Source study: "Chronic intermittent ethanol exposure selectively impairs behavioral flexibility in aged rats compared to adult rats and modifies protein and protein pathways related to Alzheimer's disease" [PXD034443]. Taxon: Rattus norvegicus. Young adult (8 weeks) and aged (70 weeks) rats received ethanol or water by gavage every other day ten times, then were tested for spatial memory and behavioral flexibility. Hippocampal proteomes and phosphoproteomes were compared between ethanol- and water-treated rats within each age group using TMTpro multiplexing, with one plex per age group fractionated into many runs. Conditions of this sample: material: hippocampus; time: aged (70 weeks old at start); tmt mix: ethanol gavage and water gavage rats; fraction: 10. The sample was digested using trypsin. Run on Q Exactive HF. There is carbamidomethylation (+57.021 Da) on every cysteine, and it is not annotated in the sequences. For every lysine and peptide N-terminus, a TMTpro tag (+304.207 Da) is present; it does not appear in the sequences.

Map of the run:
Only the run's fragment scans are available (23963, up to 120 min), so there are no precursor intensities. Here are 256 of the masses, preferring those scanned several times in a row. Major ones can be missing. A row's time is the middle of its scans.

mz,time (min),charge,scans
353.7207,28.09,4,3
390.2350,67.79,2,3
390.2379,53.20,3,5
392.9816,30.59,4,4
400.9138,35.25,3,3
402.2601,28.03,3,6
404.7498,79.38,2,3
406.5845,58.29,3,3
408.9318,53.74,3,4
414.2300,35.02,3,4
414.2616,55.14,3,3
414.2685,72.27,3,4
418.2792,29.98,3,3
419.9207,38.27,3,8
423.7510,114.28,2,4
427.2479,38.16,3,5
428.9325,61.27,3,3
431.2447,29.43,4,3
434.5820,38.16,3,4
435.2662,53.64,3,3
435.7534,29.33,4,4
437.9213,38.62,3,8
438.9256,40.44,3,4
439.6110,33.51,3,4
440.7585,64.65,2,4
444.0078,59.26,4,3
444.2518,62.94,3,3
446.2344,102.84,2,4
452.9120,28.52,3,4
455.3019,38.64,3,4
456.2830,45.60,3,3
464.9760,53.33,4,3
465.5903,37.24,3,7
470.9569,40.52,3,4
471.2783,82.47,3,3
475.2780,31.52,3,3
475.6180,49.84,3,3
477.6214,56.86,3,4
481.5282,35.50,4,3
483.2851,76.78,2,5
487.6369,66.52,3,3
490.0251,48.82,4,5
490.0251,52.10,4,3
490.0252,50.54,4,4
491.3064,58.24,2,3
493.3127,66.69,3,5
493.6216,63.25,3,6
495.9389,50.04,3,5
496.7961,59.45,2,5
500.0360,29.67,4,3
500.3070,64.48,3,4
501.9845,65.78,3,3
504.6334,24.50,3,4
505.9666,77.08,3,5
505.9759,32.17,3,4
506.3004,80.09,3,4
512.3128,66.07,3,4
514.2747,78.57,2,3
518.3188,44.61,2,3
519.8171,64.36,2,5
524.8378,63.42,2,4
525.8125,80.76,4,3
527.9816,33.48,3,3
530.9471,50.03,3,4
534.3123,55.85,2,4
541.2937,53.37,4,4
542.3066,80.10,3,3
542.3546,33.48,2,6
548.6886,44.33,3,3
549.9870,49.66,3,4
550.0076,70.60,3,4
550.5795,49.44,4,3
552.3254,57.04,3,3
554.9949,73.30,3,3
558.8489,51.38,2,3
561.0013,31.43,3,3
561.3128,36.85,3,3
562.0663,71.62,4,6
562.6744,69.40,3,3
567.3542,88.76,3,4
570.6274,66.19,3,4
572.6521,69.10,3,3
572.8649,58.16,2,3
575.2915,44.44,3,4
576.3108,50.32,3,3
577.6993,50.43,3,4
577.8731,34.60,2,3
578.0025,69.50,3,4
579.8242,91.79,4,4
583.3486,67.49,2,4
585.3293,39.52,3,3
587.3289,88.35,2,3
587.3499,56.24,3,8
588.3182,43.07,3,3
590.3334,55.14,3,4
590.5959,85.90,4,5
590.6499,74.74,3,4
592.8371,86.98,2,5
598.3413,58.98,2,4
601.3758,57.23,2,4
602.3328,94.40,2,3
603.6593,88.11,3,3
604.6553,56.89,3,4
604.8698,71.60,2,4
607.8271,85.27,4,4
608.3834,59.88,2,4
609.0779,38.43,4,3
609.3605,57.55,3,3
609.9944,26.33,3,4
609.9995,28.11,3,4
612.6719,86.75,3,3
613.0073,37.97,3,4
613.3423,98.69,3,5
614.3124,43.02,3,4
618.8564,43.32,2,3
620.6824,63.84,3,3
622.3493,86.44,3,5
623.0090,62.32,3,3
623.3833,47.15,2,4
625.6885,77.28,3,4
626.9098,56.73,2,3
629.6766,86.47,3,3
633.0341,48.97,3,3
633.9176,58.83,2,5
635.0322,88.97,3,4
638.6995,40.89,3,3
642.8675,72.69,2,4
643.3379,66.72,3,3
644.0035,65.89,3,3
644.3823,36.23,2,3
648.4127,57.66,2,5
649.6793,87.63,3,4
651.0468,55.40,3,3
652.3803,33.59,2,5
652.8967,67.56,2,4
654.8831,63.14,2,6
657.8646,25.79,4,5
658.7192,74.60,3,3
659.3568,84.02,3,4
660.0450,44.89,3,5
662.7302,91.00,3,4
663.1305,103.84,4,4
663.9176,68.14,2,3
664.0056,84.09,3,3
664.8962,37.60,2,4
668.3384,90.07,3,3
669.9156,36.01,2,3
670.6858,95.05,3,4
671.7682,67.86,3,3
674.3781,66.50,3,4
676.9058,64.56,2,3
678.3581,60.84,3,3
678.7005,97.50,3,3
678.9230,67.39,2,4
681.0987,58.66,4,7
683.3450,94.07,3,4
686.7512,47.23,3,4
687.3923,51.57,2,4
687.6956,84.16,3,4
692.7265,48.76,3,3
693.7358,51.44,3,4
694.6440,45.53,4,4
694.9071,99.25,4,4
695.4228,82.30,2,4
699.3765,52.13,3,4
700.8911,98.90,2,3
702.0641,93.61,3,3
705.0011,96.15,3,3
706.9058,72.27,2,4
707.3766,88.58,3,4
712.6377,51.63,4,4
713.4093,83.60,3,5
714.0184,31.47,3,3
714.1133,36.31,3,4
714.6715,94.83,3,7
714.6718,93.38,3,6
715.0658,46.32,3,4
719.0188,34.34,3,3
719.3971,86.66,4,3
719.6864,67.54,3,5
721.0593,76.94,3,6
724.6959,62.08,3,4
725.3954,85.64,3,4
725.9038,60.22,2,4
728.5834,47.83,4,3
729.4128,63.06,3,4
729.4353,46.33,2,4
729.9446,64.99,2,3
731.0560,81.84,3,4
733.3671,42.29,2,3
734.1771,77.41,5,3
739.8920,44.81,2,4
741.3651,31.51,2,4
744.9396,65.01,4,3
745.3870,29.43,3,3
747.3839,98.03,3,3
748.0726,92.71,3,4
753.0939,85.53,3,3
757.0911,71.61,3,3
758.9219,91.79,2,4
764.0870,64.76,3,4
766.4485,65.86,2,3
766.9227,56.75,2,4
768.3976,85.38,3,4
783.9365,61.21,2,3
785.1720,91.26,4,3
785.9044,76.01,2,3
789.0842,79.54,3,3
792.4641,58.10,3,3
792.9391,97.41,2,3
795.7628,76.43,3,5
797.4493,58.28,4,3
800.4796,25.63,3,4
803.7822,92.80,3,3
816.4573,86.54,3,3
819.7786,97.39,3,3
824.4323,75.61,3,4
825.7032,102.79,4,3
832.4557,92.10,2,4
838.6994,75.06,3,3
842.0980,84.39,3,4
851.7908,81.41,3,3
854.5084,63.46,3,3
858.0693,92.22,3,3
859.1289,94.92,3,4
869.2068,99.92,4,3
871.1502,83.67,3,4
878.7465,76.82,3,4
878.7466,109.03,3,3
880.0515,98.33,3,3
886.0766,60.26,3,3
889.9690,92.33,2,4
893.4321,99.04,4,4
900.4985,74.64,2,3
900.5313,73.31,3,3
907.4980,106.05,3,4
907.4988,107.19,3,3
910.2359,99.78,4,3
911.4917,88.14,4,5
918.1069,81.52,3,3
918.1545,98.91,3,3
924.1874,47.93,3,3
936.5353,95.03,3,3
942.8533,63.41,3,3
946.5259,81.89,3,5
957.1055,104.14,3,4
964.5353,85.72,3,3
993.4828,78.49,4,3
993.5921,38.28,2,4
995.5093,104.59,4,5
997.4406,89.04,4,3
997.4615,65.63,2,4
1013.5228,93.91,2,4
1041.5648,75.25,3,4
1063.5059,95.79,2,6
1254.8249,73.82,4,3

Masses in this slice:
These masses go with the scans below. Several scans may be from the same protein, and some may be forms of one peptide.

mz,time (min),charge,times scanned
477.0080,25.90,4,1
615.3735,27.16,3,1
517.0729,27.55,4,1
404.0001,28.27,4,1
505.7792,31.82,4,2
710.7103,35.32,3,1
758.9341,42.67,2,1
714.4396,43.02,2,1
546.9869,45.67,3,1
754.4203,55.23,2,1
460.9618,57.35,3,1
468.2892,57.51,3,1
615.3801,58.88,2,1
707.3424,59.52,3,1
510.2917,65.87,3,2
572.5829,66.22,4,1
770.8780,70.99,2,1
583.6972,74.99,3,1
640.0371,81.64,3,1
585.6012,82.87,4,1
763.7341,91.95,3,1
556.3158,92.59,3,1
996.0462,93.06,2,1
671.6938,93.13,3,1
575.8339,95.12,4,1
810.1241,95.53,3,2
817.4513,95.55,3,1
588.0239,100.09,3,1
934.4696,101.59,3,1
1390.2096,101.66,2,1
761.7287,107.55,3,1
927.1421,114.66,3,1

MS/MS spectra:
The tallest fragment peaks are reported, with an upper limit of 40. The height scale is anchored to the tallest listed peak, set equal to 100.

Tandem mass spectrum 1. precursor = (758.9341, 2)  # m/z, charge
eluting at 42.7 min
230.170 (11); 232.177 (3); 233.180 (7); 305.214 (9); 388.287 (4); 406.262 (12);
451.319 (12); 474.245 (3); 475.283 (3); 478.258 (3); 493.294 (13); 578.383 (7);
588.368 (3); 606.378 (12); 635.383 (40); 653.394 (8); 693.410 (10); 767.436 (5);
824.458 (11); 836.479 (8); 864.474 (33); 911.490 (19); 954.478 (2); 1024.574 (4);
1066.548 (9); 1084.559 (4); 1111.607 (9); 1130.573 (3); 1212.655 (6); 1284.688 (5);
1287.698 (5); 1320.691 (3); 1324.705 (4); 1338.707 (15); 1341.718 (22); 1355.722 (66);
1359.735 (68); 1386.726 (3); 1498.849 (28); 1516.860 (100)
Peak identities: 305.214 = whole tag, 406.262 = b(1), 451.319 = y(1), 475.283 = b(2)-18, 493.294 = b(2), 578.383 = a(3), 588.368 = b(3)-18, 606.378 = b(3), 635.383 = y(2)-18, 653.394 = y(2), 693.410 = b(4), 767.436 = y(3), 824.458 = y(4), 836.479 = a(6), 864.474 = b(6), 911.490 = y(5), 1024.574 = y(6), 1066.548 = b(7), 1111.607 = y(7), 1516.860 = parent
Call: TSISGNW(ox)K
ID confidence: strong, 90%
Protein: Synapsin-2 (Syn2, Q63537) (or a close relative)

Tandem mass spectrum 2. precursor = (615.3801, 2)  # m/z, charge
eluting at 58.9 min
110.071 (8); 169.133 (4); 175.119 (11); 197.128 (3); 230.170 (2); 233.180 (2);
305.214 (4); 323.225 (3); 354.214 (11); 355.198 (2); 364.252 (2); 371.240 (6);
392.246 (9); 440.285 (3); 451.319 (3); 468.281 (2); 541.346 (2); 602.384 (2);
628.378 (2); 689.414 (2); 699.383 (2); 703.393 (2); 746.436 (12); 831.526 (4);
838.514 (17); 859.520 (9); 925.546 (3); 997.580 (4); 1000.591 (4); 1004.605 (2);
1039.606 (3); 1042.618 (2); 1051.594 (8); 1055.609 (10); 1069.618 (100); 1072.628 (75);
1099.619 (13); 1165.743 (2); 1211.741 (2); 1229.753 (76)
Peak identities: 175.119 = y(1), 305.214 = whole tag, 354.214 = y(3)-17, 364.252 = a(1), 371.240 = y(3), 392.246 = b(1), 541.346 = y(5), 602.384 = b(3), 628.378 = y(6), 689.414 = b(4), 746.436 = b(5), 831.526 = a(6), 838.514 = y(8), 859.520 = b(6), 1229.753 = parent
Call: SPLSGIPVR
ID confidence: very strong, 99%
Protein: Sperm antigen with calponin homology and coiled-coil domains 1 (Specc1, A0A0G2K5D7)

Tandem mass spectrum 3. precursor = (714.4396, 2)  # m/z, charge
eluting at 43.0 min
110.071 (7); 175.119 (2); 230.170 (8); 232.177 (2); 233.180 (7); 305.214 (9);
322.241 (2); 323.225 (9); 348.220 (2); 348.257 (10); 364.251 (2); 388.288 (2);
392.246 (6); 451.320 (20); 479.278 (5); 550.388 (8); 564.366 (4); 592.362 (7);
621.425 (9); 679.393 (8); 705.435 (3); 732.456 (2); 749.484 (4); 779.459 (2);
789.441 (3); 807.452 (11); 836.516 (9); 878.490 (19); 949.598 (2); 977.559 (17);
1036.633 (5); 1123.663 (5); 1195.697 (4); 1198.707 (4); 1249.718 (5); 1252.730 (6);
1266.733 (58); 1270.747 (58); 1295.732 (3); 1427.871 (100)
Peak identities: 305.214 = whole tag, 364.251 = a(1), 392.246 = b(1), 451.320 = y(1), 479.278 = b(2), 550.388 = y(2), 564.366 = a(3), 592.362 = b(3), 621.425 = y(3), 679.393 = b(4), 705.435 = parent-18^2, 732.456 = y(4)-17, 749.484 = y(4), 779.459 = a(5), 789.441 = b(5)-18, 807.452 = b(5), 836.516 = y(5), 878.490 = b(6), 949.598 = y(6), 977.559 = b(7), 1036.633 = y(7), 1427.871 = parent
Call: SSLSQAVK
ID confidence: very strong, 99%
Protein: Synapsin-2 (Syn2, Q63537)

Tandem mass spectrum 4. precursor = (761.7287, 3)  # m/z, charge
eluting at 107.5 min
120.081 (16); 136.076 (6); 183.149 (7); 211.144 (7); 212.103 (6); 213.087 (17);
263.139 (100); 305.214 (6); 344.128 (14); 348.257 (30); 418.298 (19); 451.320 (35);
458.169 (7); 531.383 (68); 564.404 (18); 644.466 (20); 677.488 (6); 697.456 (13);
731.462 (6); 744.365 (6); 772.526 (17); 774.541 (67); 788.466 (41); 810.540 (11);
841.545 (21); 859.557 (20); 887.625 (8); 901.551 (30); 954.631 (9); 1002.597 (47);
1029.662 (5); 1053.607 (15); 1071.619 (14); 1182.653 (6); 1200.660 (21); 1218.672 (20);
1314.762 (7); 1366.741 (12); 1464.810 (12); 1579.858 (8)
Peak identities: 120.081 = F immonium, 183.149 = internal LP-28, 211.144 = internal LP, 212.103 = internal NP, 213.087 = internal PD, 263.139 = y(2), 305.214 = whole tag, 344.128 = internal PDM, 418.298 = b(1), 458.169 = internal NPDM, 531.383 = b(2), 788.466 = b(4), 901.551 = b(5), 1002.597 = b(6), 1071.619 = b(7)-18, 1200.660 = b(8)-18, 1218.672 = b(8), 1464.810 = b(10)
Call: ILPCLTSEFVNPDMVPF
ID confidence: very strong, 99%
Protein: SCY1-like protein 2 (Scyl2, A0A0G2JVC2)

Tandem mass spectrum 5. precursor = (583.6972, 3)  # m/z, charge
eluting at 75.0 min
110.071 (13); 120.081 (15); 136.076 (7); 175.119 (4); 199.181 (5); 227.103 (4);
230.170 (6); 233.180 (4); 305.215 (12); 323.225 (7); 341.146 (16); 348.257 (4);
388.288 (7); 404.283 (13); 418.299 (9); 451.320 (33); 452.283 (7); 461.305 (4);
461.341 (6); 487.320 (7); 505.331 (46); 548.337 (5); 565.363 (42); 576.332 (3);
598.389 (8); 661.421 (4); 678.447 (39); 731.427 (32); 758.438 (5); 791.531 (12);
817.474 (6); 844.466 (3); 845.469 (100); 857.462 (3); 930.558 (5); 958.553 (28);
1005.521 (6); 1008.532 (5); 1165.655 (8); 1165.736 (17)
Peak identities: 227.103 = internal PE, 305.215 = whole tag, 341.146 = internal PEN, 404.283 = b(1), 451.320 = y(1), 487.320 = b(2)-18, 505.331 = b(2), 548.337 = y(2)-17, 565.363 = y(2), 661.421 = y(3)-17, 678.447 = y(3), 731.427 = b(4), 791.531 = y(4), 817.474 = a(5), 845.469 = b(5), 930.558 = a(6), 958.553 = b(6)
Call: VTPENIILNK
ID confidence: very strong, 99%
Protein: SCY1-like protein 2 (Scyl2, A0A0G2JVC2)

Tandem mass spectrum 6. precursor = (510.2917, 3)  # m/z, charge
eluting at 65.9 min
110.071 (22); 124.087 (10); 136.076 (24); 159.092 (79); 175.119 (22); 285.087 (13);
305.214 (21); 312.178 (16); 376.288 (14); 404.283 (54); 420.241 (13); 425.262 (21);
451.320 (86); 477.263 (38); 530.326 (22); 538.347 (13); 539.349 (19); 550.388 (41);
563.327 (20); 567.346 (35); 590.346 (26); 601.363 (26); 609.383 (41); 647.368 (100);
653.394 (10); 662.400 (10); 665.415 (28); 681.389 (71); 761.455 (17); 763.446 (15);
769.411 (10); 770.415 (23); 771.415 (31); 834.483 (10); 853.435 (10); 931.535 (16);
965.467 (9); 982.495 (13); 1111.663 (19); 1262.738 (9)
Peak identities: 110.071 = H immonium, 175.119 = y(1), 305.214 = whole tag, 312.178 = y(2), 420.241 = b(1), 425.262 = y(3), 477.263 = b(2), 538.347 = y(4), 590.346 = b(3), 609.383 = y(5), 647.368 = b(4), 769.411 = y(6)
Call: DGLGLCALIHR
ID confidence: very strong, 99%
Protein: Actinin alpha 2 (Actn2, A0A8I6ARF4)

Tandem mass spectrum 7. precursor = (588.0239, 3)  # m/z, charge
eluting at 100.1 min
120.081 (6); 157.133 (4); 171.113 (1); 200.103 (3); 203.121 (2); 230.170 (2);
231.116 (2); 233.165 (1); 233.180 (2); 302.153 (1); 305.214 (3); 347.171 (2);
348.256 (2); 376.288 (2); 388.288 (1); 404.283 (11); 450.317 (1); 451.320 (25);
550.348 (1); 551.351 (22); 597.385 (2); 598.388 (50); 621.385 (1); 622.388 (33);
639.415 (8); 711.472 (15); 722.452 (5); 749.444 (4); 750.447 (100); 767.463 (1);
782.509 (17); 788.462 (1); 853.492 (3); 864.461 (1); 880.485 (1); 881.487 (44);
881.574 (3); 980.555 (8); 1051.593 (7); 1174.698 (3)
Peak identities: 120.081 = F immonium, 171.113 = internal VA, 200.103 = internal AQ, 203.121 = internal MV-28, 231.116 = internal MV, 302.153 = internal MVA, 305.214 = whole tag, 347.171 = internal FAQ, 376.288 = a(1), 404.283 = b(1), 451.320 = y(1), 551.351 = b(2), 598.388 = y(2), 622.388 = b(3), 711.472 = y(3), 722.452 = a(4), 750.447 = b(4), 782.509 = y(4), 853.492 = a(5), 864.461 = b(5)-17, 881.487 = b(5), 881.574 = y(5), 980.555 = b(6), 1051.593 = b(7)
Call: VFAQMVAIFK
ID confidence: very strong, 99%
Protein: Synapsin-2 (Syn2, Q63537)

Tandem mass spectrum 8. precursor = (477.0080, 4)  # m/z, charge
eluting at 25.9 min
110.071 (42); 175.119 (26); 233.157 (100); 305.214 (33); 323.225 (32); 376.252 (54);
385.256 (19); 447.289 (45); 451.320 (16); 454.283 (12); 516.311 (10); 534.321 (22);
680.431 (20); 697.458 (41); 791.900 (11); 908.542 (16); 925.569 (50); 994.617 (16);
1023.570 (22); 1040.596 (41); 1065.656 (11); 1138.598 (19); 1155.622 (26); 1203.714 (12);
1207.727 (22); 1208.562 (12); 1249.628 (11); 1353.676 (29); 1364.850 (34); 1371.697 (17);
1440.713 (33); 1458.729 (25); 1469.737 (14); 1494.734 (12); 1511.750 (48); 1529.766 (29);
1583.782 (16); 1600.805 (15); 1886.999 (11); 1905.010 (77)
Peak identities: 175.119 = y(1), 233.157 = y(5)^3, 305.214 = whole tag, 376.252 = b(1), 385.256 = y(3), 447.289 = b(2), 454.283 = y(7)-18^2, 516.311 = b(3)-18, 534.321 = b(3), 680.431 = y(5)-17, 697.458 = y(5), 908.542 = y(7)-17, 925.569 = y(7), 1023.570 = y(8)-17, 1040.596 = y(8), 1138.598 = y(9)-17, 1155.622 = y(9), 1208.562 = b(9), 1353.676 = y(11)-18, 1371.697 = y(11), 1440.713 = y(12)-18, 1458.729 = y(12), 1511.750 = y(13)-18, 1529.766 = y(13), 1905.010 = parent
Call: AASSEDDIDRRPIR
ID confidence: very strong, 99%
Protein: Phosphatase and actin regulator 1 (Phactr1, P62024)

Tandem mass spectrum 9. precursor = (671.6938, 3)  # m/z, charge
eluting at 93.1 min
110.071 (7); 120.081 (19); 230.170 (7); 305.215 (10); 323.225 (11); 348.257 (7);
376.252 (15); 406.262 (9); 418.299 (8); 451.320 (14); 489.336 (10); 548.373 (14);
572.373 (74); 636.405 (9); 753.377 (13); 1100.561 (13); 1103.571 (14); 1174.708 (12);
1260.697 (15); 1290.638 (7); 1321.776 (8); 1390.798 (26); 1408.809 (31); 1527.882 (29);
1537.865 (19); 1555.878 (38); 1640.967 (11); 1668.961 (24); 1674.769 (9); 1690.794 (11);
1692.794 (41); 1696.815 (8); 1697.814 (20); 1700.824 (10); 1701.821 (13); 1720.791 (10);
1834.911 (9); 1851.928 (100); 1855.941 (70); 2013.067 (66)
Peak identities: 120.081 = F immonium, 305.215 = whole tag, 406.262 = b(1), 451.320 = y(1), 548.373 = y(2), 753.377 = b(4), 1260.697 = y(8), 2013.067 = parent
Call: TTMDLMEGIFPK with a sodium ion in place of a proton (+21.982 Da) (unlocalised)
ID confidence: weak, 40%
Protein: Protein Shroom2 (Shroom2, Q7TP36), if the peptide is right

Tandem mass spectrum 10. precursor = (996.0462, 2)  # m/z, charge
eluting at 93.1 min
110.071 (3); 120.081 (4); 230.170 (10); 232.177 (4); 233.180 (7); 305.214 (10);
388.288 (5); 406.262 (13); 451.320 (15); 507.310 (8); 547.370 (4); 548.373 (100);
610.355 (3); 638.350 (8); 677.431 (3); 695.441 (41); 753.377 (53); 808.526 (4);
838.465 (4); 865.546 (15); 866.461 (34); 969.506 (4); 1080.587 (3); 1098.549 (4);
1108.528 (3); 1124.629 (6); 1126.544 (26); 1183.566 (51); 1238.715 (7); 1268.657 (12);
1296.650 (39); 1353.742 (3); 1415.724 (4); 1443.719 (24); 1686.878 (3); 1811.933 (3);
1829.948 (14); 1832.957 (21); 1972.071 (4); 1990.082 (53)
Peak identities: 120.081 = F immonium, 305.214 = whole tag, 406.262 = b(1), 451.320 = y(1), 507.310 = b(2), 548.373 = y(2), 610.355 = a(3), 638.350 = b(3), 677.431 = y(3)-18, 695.441 = y(3), 753.377 = b(4), 808.526 = y(4), 838.465 = a(5), 865.546 = y(5), 866.461 = b(5), 1098.549 = a(7), 1108.528 = b(7)-18, 1126.544 = b(7), 1183.566 = b(8), 1238.715 = y(8), 1268.657 = a(9), 1296.650 = b(9), 1353.742 = y(9), 1415.724 = a(10), 1443.719 = b(10)
Call: TTMDLMEGIFPK
ID confidence: very strong, 99%
Protein: Protein Shroom2 (Shroom2, Q7TP36)

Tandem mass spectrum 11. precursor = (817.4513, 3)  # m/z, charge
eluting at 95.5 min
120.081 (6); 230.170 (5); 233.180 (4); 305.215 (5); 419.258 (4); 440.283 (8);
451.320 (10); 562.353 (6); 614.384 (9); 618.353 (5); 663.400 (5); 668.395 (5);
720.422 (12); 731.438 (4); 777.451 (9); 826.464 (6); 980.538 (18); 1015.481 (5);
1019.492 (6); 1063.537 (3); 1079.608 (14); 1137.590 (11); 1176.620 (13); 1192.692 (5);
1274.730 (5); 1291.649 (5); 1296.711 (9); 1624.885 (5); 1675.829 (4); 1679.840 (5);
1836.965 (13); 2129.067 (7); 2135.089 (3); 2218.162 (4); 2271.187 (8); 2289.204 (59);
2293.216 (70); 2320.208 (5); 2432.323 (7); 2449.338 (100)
Peak identities: -
Call: no confident match

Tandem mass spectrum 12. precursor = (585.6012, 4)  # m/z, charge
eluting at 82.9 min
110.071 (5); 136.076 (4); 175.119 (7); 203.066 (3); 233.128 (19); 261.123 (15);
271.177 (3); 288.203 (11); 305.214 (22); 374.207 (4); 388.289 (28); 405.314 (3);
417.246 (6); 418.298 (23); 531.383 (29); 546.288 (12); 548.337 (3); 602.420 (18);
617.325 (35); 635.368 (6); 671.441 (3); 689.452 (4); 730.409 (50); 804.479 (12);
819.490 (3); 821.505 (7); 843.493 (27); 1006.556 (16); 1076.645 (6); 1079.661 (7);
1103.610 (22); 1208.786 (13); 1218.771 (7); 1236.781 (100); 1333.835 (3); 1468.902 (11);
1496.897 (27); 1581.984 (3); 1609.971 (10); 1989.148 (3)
Peak identities: 136.076 = Y immonium, 175.119 = y(1), 203.066 = internal SD, 233.128 = internal PY-28, 261.123 = internal PY, 271.177 = y(2)-17, 288.203 = y(2), 305.214 = whole tag, 374.207 = internal PYI, 417.246 = y(3), 418.298 = b(1), 531.383 = b(2), 546.288 = y(4), 548.337 = internal DK, 602.420 = b(3), 617.325 = y(5), 635.368 = internal SDK, 671.441 = b(4)-18, 689.452 = b(4), 730.409 = y(6), 804.479 = b(5), 843.493 = y(7), 1006.556 = y(8), 1103.610 = y(9), 1208.786 = a(6), 1218.771 = b(6)-18, 1236.781 = b(6), 1333.835 = b(7), 1468.902 = a(8), 1496.897 = b(8), 1581.984 = a(9), 1609.971 = b(9)
Call: ILASDKPYILAEELR
ID confidence: very strong, 99%
Protein: Actinin alpha 2 (Actn2, A0A8I6ARF4)

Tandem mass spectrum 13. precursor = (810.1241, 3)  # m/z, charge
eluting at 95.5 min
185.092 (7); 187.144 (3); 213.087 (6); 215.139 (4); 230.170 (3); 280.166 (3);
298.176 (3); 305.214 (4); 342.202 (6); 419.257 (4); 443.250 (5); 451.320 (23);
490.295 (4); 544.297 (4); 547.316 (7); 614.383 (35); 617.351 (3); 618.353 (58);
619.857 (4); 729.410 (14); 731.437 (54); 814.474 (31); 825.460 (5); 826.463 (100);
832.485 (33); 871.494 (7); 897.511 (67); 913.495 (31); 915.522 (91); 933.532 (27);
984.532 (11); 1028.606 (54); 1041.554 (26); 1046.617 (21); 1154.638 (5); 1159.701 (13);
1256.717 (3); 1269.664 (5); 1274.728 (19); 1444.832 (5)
Peak identities: 185.092 = internal SP, 187.144 = internal LT-28, 213.087 = internal PD, 215.139 = internal LT, 305.214 = whole tag, 342.202 = internal LLD, 419.257 = b(1), 443.250 = internal TLLD, 451.320 = y(1), 490.295 = b(2), 547.316 = b(3), 614.383 = y(2), 618.353 = b(4), 729.410 = y(3), 731.437 = b(5), 814.474 = b(6)-18, 826.463 = y(4), 832.485 = b(6), 913.495 = y(5), 915.522 = b(7)-18, 933.532 = b(7), 984.532 = y(6), 1028.606 = b(8)-18, 1041.554 = y(7), 1046.617 = b(8), 1154.638 = y(8), 1159.701 = b(9), 1256.717 = b(10)-18, 1269.664 = y(9), 1274.728 = b(10), 1444.832 = b(12)
Call: NAGALTTLLDLGASPDYK
ID confidence: very strong, 99%
Protein: SH3 and multiple ankyrin repeat domains protein 3 (Shank3, Q9JLU4)

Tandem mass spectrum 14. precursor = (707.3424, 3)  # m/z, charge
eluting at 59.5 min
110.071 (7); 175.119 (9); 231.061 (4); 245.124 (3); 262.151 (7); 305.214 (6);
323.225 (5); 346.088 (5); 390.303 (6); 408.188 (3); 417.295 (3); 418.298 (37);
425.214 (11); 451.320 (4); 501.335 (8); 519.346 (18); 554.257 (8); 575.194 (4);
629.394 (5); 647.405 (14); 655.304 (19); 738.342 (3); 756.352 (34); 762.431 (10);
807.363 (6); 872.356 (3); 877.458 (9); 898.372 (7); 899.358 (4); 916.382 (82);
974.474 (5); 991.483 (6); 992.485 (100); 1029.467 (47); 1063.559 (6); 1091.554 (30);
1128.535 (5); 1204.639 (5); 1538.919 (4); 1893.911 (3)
Peak identities: 175.119 = y(1), 231.061 = internal DD, 245.124 = y(2)-17, 262.151 = y(2), 305.214 = whole tag, 346.088 = internal DDD, 390.303 = a(1), 408.188 = y(3)-17, 418.298 = b(1), 425.214 = y(3), 501.335 = b(2)-18, 519.346 = b(2), 554.257 = y(4), 629.394 = b(3)-18, 647.405 = b(3), 655.304 = y(5), 738.342 = y(6)-18, 756.352 = y(6), 762.431 = b(4), 877.458 = b(5), 898.372 = y(7)-18, 899.358 = y(7)-17, 916.382 = y(7), 974.474 = b(6)-18, 992.485 = b(6), 1029.467 = y(8), 1063.559 = a(7), 1091.554 = b(7), 1128.535 = y(9), 1204.639 = b(8)
Call: ITQDDDVICTTEYSR
ID confidence: very strong, 99%
Protein: Laminin subunit alpha-5 (Lama5, F1MAN8)

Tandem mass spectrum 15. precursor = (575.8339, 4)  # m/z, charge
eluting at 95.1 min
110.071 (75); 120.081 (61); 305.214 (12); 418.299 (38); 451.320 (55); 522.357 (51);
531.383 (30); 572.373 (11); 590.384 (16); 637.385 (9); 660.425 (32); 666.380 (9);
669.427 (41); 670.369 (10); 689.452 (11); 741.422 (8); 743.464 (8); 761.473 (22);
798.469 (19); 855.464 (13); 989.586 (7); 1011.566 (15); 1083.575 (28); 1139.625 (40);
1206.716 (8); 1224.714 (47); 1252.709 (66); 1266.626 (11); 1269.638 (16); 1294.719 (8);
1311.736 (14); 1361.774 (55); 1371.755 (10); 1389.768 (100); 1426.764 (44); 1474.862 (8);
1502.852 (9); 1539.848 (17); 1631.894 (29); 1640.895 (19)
Peak identities: 110.071 = H immonium, 120.081 = F immonium, 305.214 = whole tag, 418.299 = b(1), 451.320 = y(1), 522.357 = y(2), 531.383 = b(2), 660.425 = b(3), 669.427 = y(3), 743.464 = b(4)-18, 761.473 = b(4), 798.469 = y(4), 1011.566 = b(6), 1139.625 = b(7), 1224.714 = a(8), 1252.709 = b(8), 1361.774 = a(9), 1371.755 = b(9)-18, 1389.768 = b(9), 1426.764 = y(9), 1474.862 = a(10), 1502.852 = b(10), 1539.848 = y(10), 1631.894 = b(11), 1640.895 = y(11)
Call: LLETIDQLHLEFAK, carrying a sodium ion in place of a proton (+21.982 Da) at an undetermined site
ID confidence: strong, 90%
Protein: Actinin alpha 2 (Actn2, A0A8I6ARF4)

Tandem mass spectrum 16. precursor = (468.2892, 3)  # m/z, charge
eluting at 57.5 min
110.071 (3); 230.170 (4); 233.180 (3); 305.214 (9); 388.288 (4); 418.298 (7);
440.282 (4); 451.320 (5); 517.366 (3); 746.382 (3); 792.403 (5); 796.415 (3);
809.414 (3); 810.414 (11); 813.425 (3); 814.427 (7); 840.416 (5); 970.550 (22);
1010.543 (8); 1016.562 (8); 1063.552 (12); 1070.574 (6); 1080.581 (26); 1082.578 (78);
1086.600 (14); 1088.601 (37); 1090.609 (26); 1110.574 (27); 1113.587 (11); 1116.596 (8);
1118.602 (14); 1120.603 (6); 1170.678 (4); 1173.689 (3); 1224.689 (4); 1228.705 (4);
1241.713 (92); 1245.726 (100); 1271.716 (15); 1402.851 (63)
Peak identities: -
Call: unidentified

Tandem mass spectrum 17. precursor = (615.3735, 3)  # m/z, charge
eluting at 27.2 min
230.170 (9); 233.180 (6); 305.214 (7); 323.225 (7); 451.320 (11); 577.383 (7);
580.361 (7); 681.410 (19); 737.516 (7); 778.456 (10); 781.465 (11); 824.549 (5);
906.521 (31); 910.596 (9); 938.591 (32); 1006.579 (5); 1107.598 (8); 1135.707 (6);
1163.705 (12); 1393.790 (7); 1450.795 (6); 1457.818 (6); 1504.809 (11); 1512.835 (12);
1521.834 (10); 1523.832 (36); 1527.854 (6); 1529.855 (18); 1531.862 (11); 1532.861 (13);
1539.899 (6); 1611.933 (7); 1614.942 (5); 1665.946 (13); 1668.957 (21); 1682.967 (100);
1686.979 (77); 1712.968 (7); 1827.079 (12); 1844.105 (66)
Peak identities: 305.214 = whole tag, 451.320 = y(1), 580.361 = y(2), 681.410 = y(3), 737.516 = b(1), 824.549 = b(2), 906.521 = y(5), 910.596 = a(3), 938.591 = b(3), 1107.598 = y(7), 1135.707 = a(5), 1163.705 = b(5), 1393.790 = b(7), 1844.105 = parent
Call: KSNPQTEK
ID confidence: very strong, 99%
Protein: Anoctamin (Ano4, A0A0G2K0I0)

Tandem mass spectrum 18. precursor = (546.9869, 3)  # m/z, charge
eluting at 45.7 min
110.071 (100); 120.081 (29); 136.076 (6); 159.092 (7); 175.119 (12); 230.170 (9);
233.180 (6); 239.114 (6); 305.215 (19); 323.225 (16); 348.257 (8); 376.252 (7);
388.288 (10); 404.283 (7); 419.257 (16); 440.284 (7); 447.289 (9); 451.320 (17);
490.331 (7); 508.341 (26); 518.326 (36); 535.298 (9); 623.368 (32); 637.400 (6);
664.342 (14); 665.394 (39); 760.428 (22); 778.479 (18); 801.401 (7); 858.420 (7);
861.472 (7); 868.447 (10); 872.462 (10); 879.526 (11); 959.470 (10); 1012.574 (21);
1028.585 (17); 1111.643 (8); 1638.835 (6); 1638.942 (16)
Peak identities: 110.071 = H immonium, 120.081 = F immonium, 239.114 = internal TH, 305.215 = whole tag, 419.257 = b(1), 451.320 = y(1), 490.331 = a(2), 508.341 = y(2), 518.326 = b(2), 623.368 = y(3), 637.400 = a(3), 665.394 = b(3), 760.428 = y(4), 778.479 = b(4), 861.472 = y(5), 879.526 = b(5), 1638.942 = parent
Call: NVFLTHDGK
ID confidence: very strong, 99%
Protein: NIMA-related kinase 3 (Nek3, D3ZTD6)

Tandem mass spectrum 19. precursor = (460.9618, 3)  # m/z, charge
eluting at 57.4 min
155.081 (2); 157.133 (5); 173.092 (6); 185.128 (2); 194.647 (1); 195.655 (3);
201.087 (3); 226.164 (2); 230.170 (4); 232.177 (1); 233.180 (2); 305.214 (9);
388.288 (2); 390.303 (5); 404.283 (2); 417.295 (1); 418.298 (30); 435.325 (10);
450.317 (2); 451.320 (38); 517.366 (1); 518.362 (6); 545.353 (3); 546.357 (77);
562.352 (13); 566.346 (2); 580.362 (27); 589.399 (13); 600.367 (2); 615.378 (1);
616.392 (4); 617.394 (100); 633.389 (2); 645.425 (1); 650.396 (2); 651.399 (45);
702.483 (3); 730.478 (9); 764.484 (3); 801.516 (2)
Peak identities: 157.133 = internal AI-28, 173.092 = internal AE-28, 185.128 = internal AI, 201.087 = internal AE, 226.164 = y(1)^2, 305.214 = whole tag, 390.303 = a(1), 418.298 = b(1), 451.320 = y(1), 518.362 = a(2), 546.357 = b(2), 562.352 = y(2)-18, 580.362 = y(2), 589.399 = a(3), 600.367 = b(3)-17, 617.394 = b(3), 633.389 = y(3)-18, 651.399 = y(3), 702.483 = a(4), 730.478 = b(4), 764.484 = y(4), 801.516 = b(5)
Call: LQAIAEK
ID confidence: very strong, 99%
Protein: Paralemmin-1 (Palm, Q920Q0)

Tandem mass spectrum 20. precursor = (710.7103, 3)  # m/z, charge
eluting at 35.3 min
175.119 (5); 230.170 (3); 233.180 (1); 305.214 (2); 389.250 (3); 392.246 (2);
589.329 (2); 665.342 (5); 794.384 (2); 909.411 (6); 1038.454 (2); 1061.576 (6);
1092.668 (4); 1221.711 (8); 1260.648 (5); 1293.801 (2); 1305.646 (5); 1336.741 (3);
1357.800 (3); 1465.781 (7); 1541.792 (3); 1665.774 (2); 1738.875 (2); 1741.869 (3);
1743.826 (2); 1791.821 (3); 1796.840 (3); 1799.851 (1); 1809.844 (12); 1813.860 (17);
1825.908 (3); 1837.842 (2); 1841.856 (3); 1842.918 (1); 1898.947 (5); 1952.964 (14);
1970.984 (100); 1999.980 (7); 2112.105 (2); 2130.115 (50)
Peak identities: 175.119 = y(1), 305.214 = whole tag, 389.250 = y(3), 392.246 = b(1), 589.329 = y(5), 665.342 = b(4), 794.384 = b(5), 909.411 = b(6), 1038.454 = b(7), 1092.668 = y(7), 1221.711 = y(8), 1336.741 = y(9), 1465.781 = y(10), 1541.792 = b(9), 1738.875 = y(13), 1741.869 = b(11), 1825.908 = b(12)-17, 1842.918 = b(12), 2130.115 = parent
Call: SSAN(deam)EDEAKAETIR
ID confidence: strong, 95%
Protein: Synapsin-2 (Syn2, Q63537)

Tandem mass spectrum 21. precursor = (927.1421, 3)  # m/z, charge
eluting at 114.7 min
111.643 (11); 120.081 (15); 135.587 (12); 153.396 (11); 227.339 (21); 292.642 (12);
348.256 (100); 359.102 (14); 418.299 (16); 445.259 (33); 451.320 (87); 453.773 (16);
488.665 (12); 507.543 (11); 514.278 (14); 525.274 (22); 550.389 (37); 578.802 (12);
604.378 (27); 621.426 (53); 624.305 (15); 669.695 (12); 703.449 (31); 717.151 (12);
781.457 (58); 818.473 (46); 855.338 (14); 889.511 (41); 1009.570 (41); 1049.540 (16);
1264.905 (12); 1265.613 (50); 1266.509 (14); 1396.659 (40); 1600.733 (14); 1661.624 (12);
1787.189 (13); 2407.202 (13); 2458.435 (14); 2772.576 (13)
Peak identities: 120.081 = F immonium, 418.299 = b(1), 451.320 = y(1), 550.389 = y(2), 604.378 = b(2), 621.426 = y(3), 703.449 = b(3), 781.457 = y(4), 818.473 = b(4), 889.511 = b(5), 1009.570 = y(6), 1049.540 = b(6), 1265.613 = b(8), 1396.659 = b(9), 1600.733 = b(11)
Call: LWVDACSEMFGGLDICAVK
ID confidence: very strong, 99%
Protein: Synapsin-2 (Syn2, Q63537)

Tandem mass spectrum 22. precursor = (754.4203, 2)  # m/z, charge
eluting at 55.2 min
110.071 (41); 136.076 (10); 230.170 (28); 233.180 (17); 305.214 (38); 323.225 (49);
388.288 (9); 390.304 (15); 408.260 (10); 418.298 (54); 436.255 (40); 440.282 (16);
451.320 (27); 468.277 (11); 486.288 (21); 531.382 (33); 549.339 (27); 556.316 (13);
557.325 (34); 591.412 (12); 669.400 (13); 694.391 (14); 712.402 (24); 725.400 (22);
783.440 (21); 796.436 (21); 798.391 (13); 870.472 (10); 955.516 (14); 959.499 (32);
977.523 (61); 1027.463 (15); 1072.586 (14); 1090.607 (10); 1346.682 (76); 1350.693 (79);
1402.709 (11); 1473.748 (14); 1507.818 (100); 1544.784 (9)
Peak identities: 136.076 = Y immonium, 305.214 = whole tag, 408.260 = a(1), 436.255 = b(1), 451.320 = y(1), 549.339 = b(2), 694.391 = b(3)-18, 712.402 = b(3), 796.436 = y(4), 959.499 = y(5), 1072.586 = y(6)
Call: MIYEESK
ID confidence: strong, 90%
Protein: Cyclic AMP-responsive element-binding protein 5 (Creb5, A0ABK0LPZ0)

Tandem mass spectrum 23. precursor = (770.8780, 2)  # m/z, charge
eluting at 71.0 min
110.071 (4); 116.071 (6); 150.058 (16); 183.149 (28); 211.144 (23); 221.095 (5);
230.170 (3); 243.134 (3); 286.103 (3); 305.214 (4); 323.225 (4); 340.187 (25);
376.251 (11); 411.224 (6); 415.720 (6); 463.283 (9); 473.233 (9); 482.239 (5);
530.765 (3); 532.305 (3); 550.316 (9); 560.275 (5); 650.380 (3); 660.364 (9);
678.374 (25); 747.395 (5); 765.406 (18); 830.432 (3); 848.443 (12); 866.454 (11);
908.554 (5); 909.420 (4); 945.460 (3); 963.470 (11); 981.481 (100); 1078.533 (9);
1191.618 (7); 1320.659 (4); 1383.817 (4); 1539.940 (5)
Peak identities: 150.058 = y(1), 183.149 = internal PL-28, 211.144 = internal PL, 221.095 = y(2), 243.134 = internal LE, 305.214 = whole tag, 340.187 = internal PLE, 376.251 = b(1), 411.224 = internal PLEA, 463.283 = b(2), 532.305 = b(3)-18, 550.316 = b(3), 560.275 = y(5), 650.380 = a(4), 660.364 = b(4)-18, 678.374 = b(4), 747.395 = b(5)-18, 765.406 = b(5), 848.443 = b(6)-18, 866.454 = b(6), 963.470 = b(7)-18, 981.481 = b(7), 1078.533 = b(8), 1191.618 = b(9), 1320.659 = b(10)
Call: ASSQSTDPLEAM
ID confidence: very strong, 99%
Protein: Pyruvate kinase PKM (Pkm, P11980)

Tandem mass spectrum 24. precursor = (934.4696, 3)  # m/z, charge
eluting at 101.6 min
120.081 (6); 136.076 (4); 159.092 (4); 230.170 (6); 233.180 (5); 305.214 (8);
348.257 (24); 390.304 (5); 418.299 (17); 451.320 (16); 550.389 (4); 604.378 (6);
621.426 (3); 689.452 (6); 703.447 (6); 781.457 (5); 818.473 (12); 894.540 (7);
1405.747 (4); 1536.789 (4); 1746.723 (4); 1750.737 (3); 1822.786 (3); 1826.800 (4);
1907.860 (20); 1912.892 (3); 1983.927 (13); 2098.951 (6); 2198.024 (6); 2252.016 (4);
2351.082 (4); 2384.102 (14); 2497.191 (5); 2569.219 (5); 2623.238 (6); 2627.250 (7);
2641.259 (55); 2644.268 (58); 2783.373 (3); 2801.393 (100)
Compared with scan 21, the neutral mass is about 21.98 Da heavier. Recurring here: that scan's b(1), b(2), b(3), b(4), y(1), y(2), y(3) and y(4).
Peak identities: 120.081 = F immonium, 159.092 = W immonium, 305.214 = whole tag, 390.304 = a(1), 418.299 = b(1), 451.320 = y(1), 550.389 = y(2), 604.378 = b(2), 621.426 = y(3), 703.447 = b(3), 781.457 = y(4), 818.473 = b(4), 894.540 = y(5), 1405.747 = y(10), 1536.789 = y(11), 1907.860 = b(14), 1912.892 = y(14), 1983.927 = y(15), 2098.951 = y(16), 2198.024 = y(17), 2252.016 = b(17), 2351.082 = b(18), 2384.102 = y(18), 2801.393 = parent
Call: LWVDACSEMFGGLDICAVK plus a sodium ion in place of a proton (+21.982 Da), site not determined
ID confidence: strong, 90%
Protein: Synapsin-2 (Syn2, Q63537)

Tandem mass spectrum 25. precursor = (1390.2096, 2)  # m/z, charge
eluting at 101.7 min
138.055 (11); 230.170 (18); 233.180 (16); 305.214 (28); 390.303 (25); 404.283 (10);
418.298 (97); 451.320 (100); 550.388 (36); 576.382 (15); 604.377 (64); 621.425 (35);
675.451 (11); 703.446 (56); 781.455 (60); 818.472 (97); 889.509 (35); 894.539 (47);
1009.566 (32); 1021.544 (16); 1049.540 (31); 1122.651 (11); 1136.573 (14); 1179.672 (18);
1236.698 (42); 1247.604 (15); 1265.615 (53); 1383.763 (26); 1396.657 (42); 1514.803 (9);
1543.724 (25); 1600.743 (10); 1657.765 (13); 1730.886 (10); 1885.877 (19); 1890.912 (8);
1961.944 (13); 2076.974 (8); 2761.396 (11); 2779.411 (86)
Same neutral mass as scan 21, in a different charge state, but 13 min earlier. Recurring here: scan 21's b(8), b(9), b(11), y(1), y(2), y(3), y(4) and y(6).
Peak identities: 305.214 = whole tag, 390.303 = a(1), 418.298 = b(1), 451.320 = y(1), 550.388 = y(2), 576.382 = a(2), 604.377 = b(2), 621.425 = y(3), 675.451 = a(3), 703.446 = b(3), 781.455 = y(4), 818.472 = b(4), 889.509 = b(5), 894.539 = y(5), 1009.566 = y(6), 1021.544 = a(6), 1049.540 = b(6), 1122.651 = y(7), 1136.573 = b(7), 1179.672 = y(8), 1236.698 = y(9), 1247.604 = b(8)-18, 1265.615 = b(8), 1383.763 = y(10), 1396.657 = b(9), 1514.803 = y(11), 1543.724 = b(10), 1600.743 = b(11), 1657.765 = b(12), 1730.886 = y(13), 1885.877 = b(14), 1890.912 = y(14), 1961.944 = y(15), 2076.974 = y(16), 2779.411 = parent
Call: LWVDACSEMFGGLDICAVK
ID confidence: very strong, 99%
Protein: Synapsin-2 (Syn2, Q63537)

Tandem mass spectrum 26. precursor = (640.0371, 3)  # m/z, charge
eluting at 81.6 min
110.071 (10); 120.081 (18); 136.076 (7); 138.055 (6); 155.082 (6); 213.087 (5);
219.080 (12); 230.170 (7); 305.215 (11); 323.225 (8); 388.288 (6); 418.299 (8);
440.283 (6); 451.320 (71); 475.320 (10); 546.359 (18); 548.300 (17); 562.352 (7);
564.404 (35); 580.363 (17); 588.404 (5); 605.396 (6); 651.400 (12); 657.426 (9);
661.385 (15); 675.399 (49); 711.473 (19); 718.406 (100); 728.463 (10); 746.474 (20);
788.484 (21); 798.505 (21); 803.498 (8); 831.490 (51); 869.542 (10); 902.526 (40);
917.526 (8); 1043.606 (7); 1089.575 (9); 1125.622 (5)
Peak identities: 120.081 = F immonium, 219.080 = internal AM(ox), 305.215 = whole tag, 451.320 = y(1), 548.300 = b(3), 564.404 = y(2), 661.385 = b(4), 711.473 = y(3), 718.406 = b(5), 798.505 = y(4), 803.498 = a(6), 831.490 = b(6), 869.542 = y(5), 902.526 = b(7)
Call: GGELGLAM(ox)ASFLK
ID confidence: very strong, 99%
Protein: Acyl-coenzyme A thioesterase 2, mitochondrial (Acot2, O55171) (or a close relative)

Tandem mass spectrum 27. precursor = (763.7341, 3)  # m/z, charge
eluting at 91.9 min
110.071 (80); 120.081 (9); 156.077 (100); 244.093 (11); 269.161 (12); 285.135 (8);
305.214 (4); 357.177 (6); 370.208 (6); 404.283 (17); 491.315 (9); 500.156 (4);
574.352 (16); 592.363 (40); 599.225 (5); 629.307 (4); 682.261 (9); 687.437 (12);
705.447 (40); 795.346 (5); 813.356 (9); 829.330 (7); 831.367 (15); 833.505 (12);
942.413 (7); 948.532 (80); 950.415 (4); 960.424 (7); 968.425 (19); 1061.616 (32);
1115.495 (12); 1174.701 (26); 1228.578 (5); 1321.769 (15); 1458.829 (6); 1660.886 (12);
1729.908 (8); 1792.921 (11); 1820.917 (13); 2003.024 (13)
Peak identities: 110.071 = H immonium, 120.081 = F immonium, 156.077 = y(1), 244.093 = internal QD, 269.161 = y(2), 285.135 = internal FH, 305.214 = whole tag, 357.177 = internal LQD, 370.208 = y(3), 404.283 = b(1), 491.315 = b(2), 500.156 = internal HSDC, 574.352 = b(3)-18, 592.363 = b(3), 629.307 = y(5), 687.437 = b(4)-18, 705.447 = b(4), 813.356 = y(7)-18, 831.367 = y(7), 833.505 = b(5), 948.532 = b(6), 950.415 = y(8)-18, 968.425 = y(8), 1061.616 = b(7), 1115.495 = y(9), 1174.701 = b(8), 1228.578 = y(10), 1321.769 = b(9), 1458.829 = b(10), 1660.886 = b(12), 1792.921 = a(13), 1820.917 = b(13), 2003.024 = b(15)-18
Call: VSTLQDLLFHSDCVTLH
ID confidence: very strong, 99%
Protein: C-terminal-binding protein 1 (Ctbp1, Q9Z2F5)

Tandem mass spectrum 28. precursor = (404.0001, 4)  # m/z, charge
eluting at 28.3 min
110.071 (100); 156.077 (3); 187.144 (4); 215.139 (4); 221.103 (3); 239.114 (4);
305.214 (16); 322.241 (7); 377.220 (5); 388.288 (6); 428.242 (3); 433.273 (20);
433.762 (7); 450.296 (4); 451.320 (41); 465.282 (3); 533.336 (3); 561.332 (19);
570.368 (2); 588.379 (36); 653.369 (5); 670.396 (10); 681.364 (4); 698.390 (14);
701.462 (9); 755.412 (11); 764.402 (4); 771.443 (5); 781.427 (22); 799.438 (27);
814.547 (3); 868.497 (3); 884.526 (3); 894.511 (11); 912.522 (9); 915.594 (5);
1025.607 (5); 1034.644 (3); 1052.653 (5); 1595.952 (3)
Peak identities: 110.071 = H immonium, 187.144 = internal TL-28, 215.139 = internal TL, 221.103 = internal HT-18, 239.114 = internal HT, 305.214 = whole tag, 433.273 = b(1), 451.320 = y(1), 465.282 = internal HTLL, 533.336 = a(2), 561.332 = b(2), 570.368 = y(2)-18, 588.379 = y(2), 670.396 = a(3), 681.364 = b(3)-17, 698.390 = b(3), 701.462 = y(3), 771.443 = a(4), 781.427 = b(4)-18, 799.438 = b(4), 814.547 = y(4), 884.526 = a(5), 894.511 = b(5)-18, 912.522 = b(5), 915.594 = y(5), 1025.607 = b(6), 1034.644 = y(6)-18, 1052.653 = y(6)
Call: QQHTLLHK
ID confidence: very strong, 99%
Protein: TLC domain containing 3B (Tlcd3b, B1WBX0)

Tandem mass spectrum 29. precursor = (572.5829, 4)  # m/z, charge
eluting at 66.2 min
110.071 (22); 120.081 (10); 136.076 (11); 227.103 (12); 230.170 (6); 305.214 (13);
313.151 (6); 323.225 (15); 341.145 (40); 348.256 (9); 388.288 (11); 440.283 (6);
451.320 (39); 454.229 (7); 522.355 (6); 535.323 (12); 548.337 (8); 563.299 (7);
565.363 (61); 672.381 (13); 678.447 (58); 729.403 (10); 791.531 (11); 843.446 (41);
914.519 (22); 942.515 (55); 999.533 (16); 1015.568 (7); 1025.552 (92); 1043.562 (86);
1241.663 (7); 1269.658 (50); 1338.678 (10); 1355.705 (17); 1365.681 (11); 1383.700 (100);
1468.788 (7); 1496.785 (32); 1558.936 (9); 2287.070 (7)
Relative to scan 5, this peptide measures about 538.23 Da heavier. Recurring here: that scan's y(1), y(2), y(3) and y(4). Moved by the same mass: scan 5's b(1) to 942.515 (b(6) here), b(2) to 1043.562 (b(7) here), b(4) to 1269.658 (b(9) here), b(5) to 1383.700 (b(10) here), b(6) to 1496.785 (b(11) here).
Peak identities: 110.071 = H immonium, 227.103 = internal PE, 305.214 = whole tag, 341.145 = internal PEN, 451.320 = y(1), 454.229 = internal PENI, 535.323 = b(2), 548.337 = y(2)-17, 565.363 = y(2), 672.381 = b(3), 678.447 = y(3), 729.403 = b(4), 791.531 = y(4), 843.446 = b(5), 914.519 = a(6), 942.515 = b(6), 1015.568 = a(7), 1025.552 = b(7)-18, 1043.562 = b(7), 1241.663 = a(9), 1269.658 = b(9), 1355.705 = a(10), 1365.681 = b(10)-18, 1383.700 = b(10), 1468.788 = a(11), 1496.785 = b(11)
Call: MVHGNVTPENIILNK
ID confidence: very strong, 99%
Protein: SCY1-like protein 2 (Scyl2, A0A0G2JVC2)

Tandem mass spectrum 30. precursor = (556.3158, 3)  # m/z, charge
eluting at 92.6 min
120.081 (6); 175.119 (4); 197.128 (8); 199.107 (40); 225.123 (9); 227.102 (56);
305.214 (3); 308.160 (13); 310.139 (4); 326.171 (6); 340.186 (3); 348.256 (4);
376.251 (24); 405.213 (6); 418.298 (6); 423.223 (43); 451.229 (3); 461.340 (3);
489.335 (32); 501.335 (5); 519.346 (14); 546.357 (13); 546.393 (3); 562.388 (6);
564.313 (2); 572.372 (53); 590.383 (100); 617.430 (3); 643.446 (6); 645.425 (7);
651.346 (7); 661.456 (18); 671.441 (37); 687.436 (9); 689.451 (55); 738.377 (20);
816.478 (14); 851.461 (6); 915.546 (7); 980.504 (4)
Peak identities: 120.081 = F immonium, 175.119 = y(1), 305.214 = whole tag, 418.298 = b(1), 451.229 = y(3), 501.335 = b(2)-18, 519.346 = b(2), 564.313 = y(4), 651.346 = y(5), 687.436 = b(4), 738.377 = y(6), 816.478 = b(5), 851.461 = y(7), 980.504 = y(8)
Call: ITPAEISSLFER
ID confidence: strong, 95%
Protein: SH3 and multiple ankyrin repeat domains protein 3 (Shank3, Q9JLU4)

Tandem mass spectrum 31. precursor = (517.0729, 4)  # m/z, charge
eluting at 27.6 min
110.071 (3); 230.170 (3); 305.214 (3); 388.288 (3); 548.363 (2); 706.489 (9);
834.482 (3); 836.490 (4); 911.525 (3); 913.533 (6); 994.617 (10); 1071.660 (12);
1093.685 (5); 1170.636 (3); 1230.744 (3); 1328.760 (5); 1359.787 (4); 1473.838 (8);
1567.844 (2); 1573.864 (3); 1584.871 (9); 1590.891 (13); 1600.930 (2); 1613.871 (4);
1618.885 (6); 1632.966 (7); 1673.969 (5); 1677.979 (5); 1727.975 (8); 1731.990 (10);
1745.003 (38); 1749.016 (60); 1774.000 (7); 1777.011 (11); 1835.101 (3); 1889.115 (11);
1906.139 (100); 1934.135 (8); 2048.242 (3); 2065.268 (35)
Peak identities: 110.071 = H immonium, 305.214 = whole tag, 706.489 = y(3), 994.617 = b(4), 1071.660 = y(6), 1093.685 = b(5), 1230.744 = b(6), 1328.760 = y(9), 1359.787 = b(7), 2065.268 = parent
Call: KAADVHEVRK
ID confidence: strong, 90%
Protein: Pyruvate kinase PKM (Pkm, P11980)

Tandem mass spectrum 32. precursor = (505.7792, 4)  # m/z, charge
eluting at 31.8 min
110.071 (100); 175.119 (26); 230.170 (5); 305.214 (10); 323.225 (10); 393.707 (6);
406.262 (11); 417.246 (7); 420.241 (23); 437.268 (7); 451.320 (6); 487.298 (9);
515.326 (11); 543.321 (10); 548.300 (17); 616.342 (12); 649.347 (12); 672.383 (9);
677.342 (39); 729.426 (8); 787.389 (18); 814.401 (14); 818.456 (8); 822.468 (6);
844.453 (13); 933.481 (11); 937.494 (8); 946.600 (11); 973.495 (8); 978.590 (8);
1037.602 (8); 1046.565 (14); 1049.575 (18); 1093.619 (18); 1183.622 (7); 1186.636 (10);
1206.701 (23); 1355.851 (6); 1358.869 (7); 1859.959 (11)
Peak identities: 110.071 = H immonium, 175.119 = y(1), 305.214 = whole tag, 417.246 = y(3), 420.241 = b(1), 548.300 = b(2), 649.347 = a(3), 672.383 = y(8)^2, 677.342 = b(3), 814.401 = b(4), 978.590 = y(5), 1093.619 = y(6), 1206.701 = y(7)
Call: DQEHLDKEIER
ID confidence: very strong, 99%
Protein: p53 and DNA damage-regulated protein 1 (Pdrg1, Q642A0)

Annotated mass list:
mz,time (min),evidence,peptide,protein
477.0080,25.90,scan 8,AASSEDDIDRRPIR,Phactr1
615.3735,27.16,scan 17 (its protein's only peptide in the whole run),KSNPQTEK,Ano4 (rests on one peptide)
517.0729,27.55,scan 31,KAADVHEVRK,Pkm
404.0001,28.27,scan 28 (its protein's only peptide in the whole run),QQHTLLHK,Tlcd3b (rests on one peptide)
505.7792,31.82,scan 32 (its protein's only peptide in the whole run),DQEHLDKEIER,Pdrg1 (rests on one peptide)
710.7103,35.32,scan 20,SSAN(deam)EDEAKAETIR,Syn2
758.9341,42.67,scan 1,TSISGNW(ox)K,Syn2 (or a close relative)
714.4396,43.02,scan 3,SSLSQAVK,Syn2
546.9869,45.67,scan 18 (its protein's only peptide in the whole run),NVFLTHDGK,Nek3 (rests on one peptide)
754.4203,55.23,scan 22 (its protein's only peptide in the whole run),MIYEESK,Creb5 (rests on one peptide)
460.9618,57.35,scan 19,LQAIAEK,Palm
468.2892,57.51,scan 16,unassigned,-
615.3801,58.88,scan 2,SPLSGIPVR,Specc1
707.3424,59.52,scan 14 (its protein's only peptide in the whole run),ITQDDDVICTTEYSR,Lama5 (rests on one peptide)
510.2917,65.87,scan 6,DGLGLCALIHR,Actn2
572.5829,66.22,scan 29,MVHGNVTPENIILNK,Scyl2
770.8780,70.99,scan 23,ASSQSTDPLEAM,Pkm
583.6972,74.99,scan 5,VTPENIILNK,Scyl2
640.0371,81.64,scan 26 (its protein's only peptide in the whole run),GGELGLAM(ox)ASFLK,Acot2 (or a close relative) (rests on one peptide)
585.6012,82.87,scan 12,ILASDKPYILAEELR,Actn2
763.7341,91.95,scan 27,VSTLQDLLFHSDCVTLH,Ctbp1
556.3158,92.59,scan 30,ITPAEISSLFER,Shank3
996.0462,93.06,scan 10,TTMDLMEGIFPK,Shroom2
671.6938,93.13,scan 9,"TTMDLMEGIFPK, carrying a sodium ion in place of a proton (+21.982 Da) at an undetermined site (only a guess)","Shroom2, if the peptide is right"
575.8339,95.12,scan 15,LLETIDQLHLEFAK with a sodium ion in place of a proton (+21.982 Da) (unlocalised),Actn2
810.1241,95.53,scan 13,NAGALTTLLDLGASPDYK,Shank3
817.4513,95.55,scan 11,unassigned,-
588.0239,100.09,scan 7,VFAQMVAIFK,Syn2
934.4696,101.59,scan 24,LWVDACSEMFGGLDICAVK + a sodium ion in place of a proton (+21.982 Da) (site open),Syn2
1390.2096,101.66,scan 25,LWVDACSEMFGGLDICAVK,Syn2
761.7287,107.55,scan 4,ILPCLTSEFVNPDMVPF,Scyl2
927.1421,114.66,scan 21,LWVDACSEMFGGLDICAVK,Syn2

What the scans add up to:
- Scans 1, 3, 7, 20, 21, 24 and 25: 5 peptides of Synapsin-2 (Syn2, Q63537). These scans cover residues 86-93, 229-238, 330-337, 356-374 and 561-574 of its 586 residues. 1 of the peptides could also come from a close relative.
- Scans 4, 5 and 29: 3 peptides of SCY1-like protein 2 (Scyl2, A0A0G2JVC2). These scans cover residues 174-188 and 372-388 of its 934 residues.
- Scans 6, 12 and 15: 3 peptides of Actinin alpha 2 (Actn2, A0A8I6ARF4). These scans cover residues 256-266, 584-597 and 911-925 of its 968 residues.
- Scans 13 and 30: 2 peptides of SH3 and multiple ankyrin repeat domains protein 3 (Shank3, Q9JLU4). These scans cover residues 195-212 and 748-759 of its 1740 residues.
- Scans 23 and 31: 2 peptides of Pyruvate kinase PKM (Pkm, P11980). These scans cover residues 247-256 and 401-412 of its 531 residues.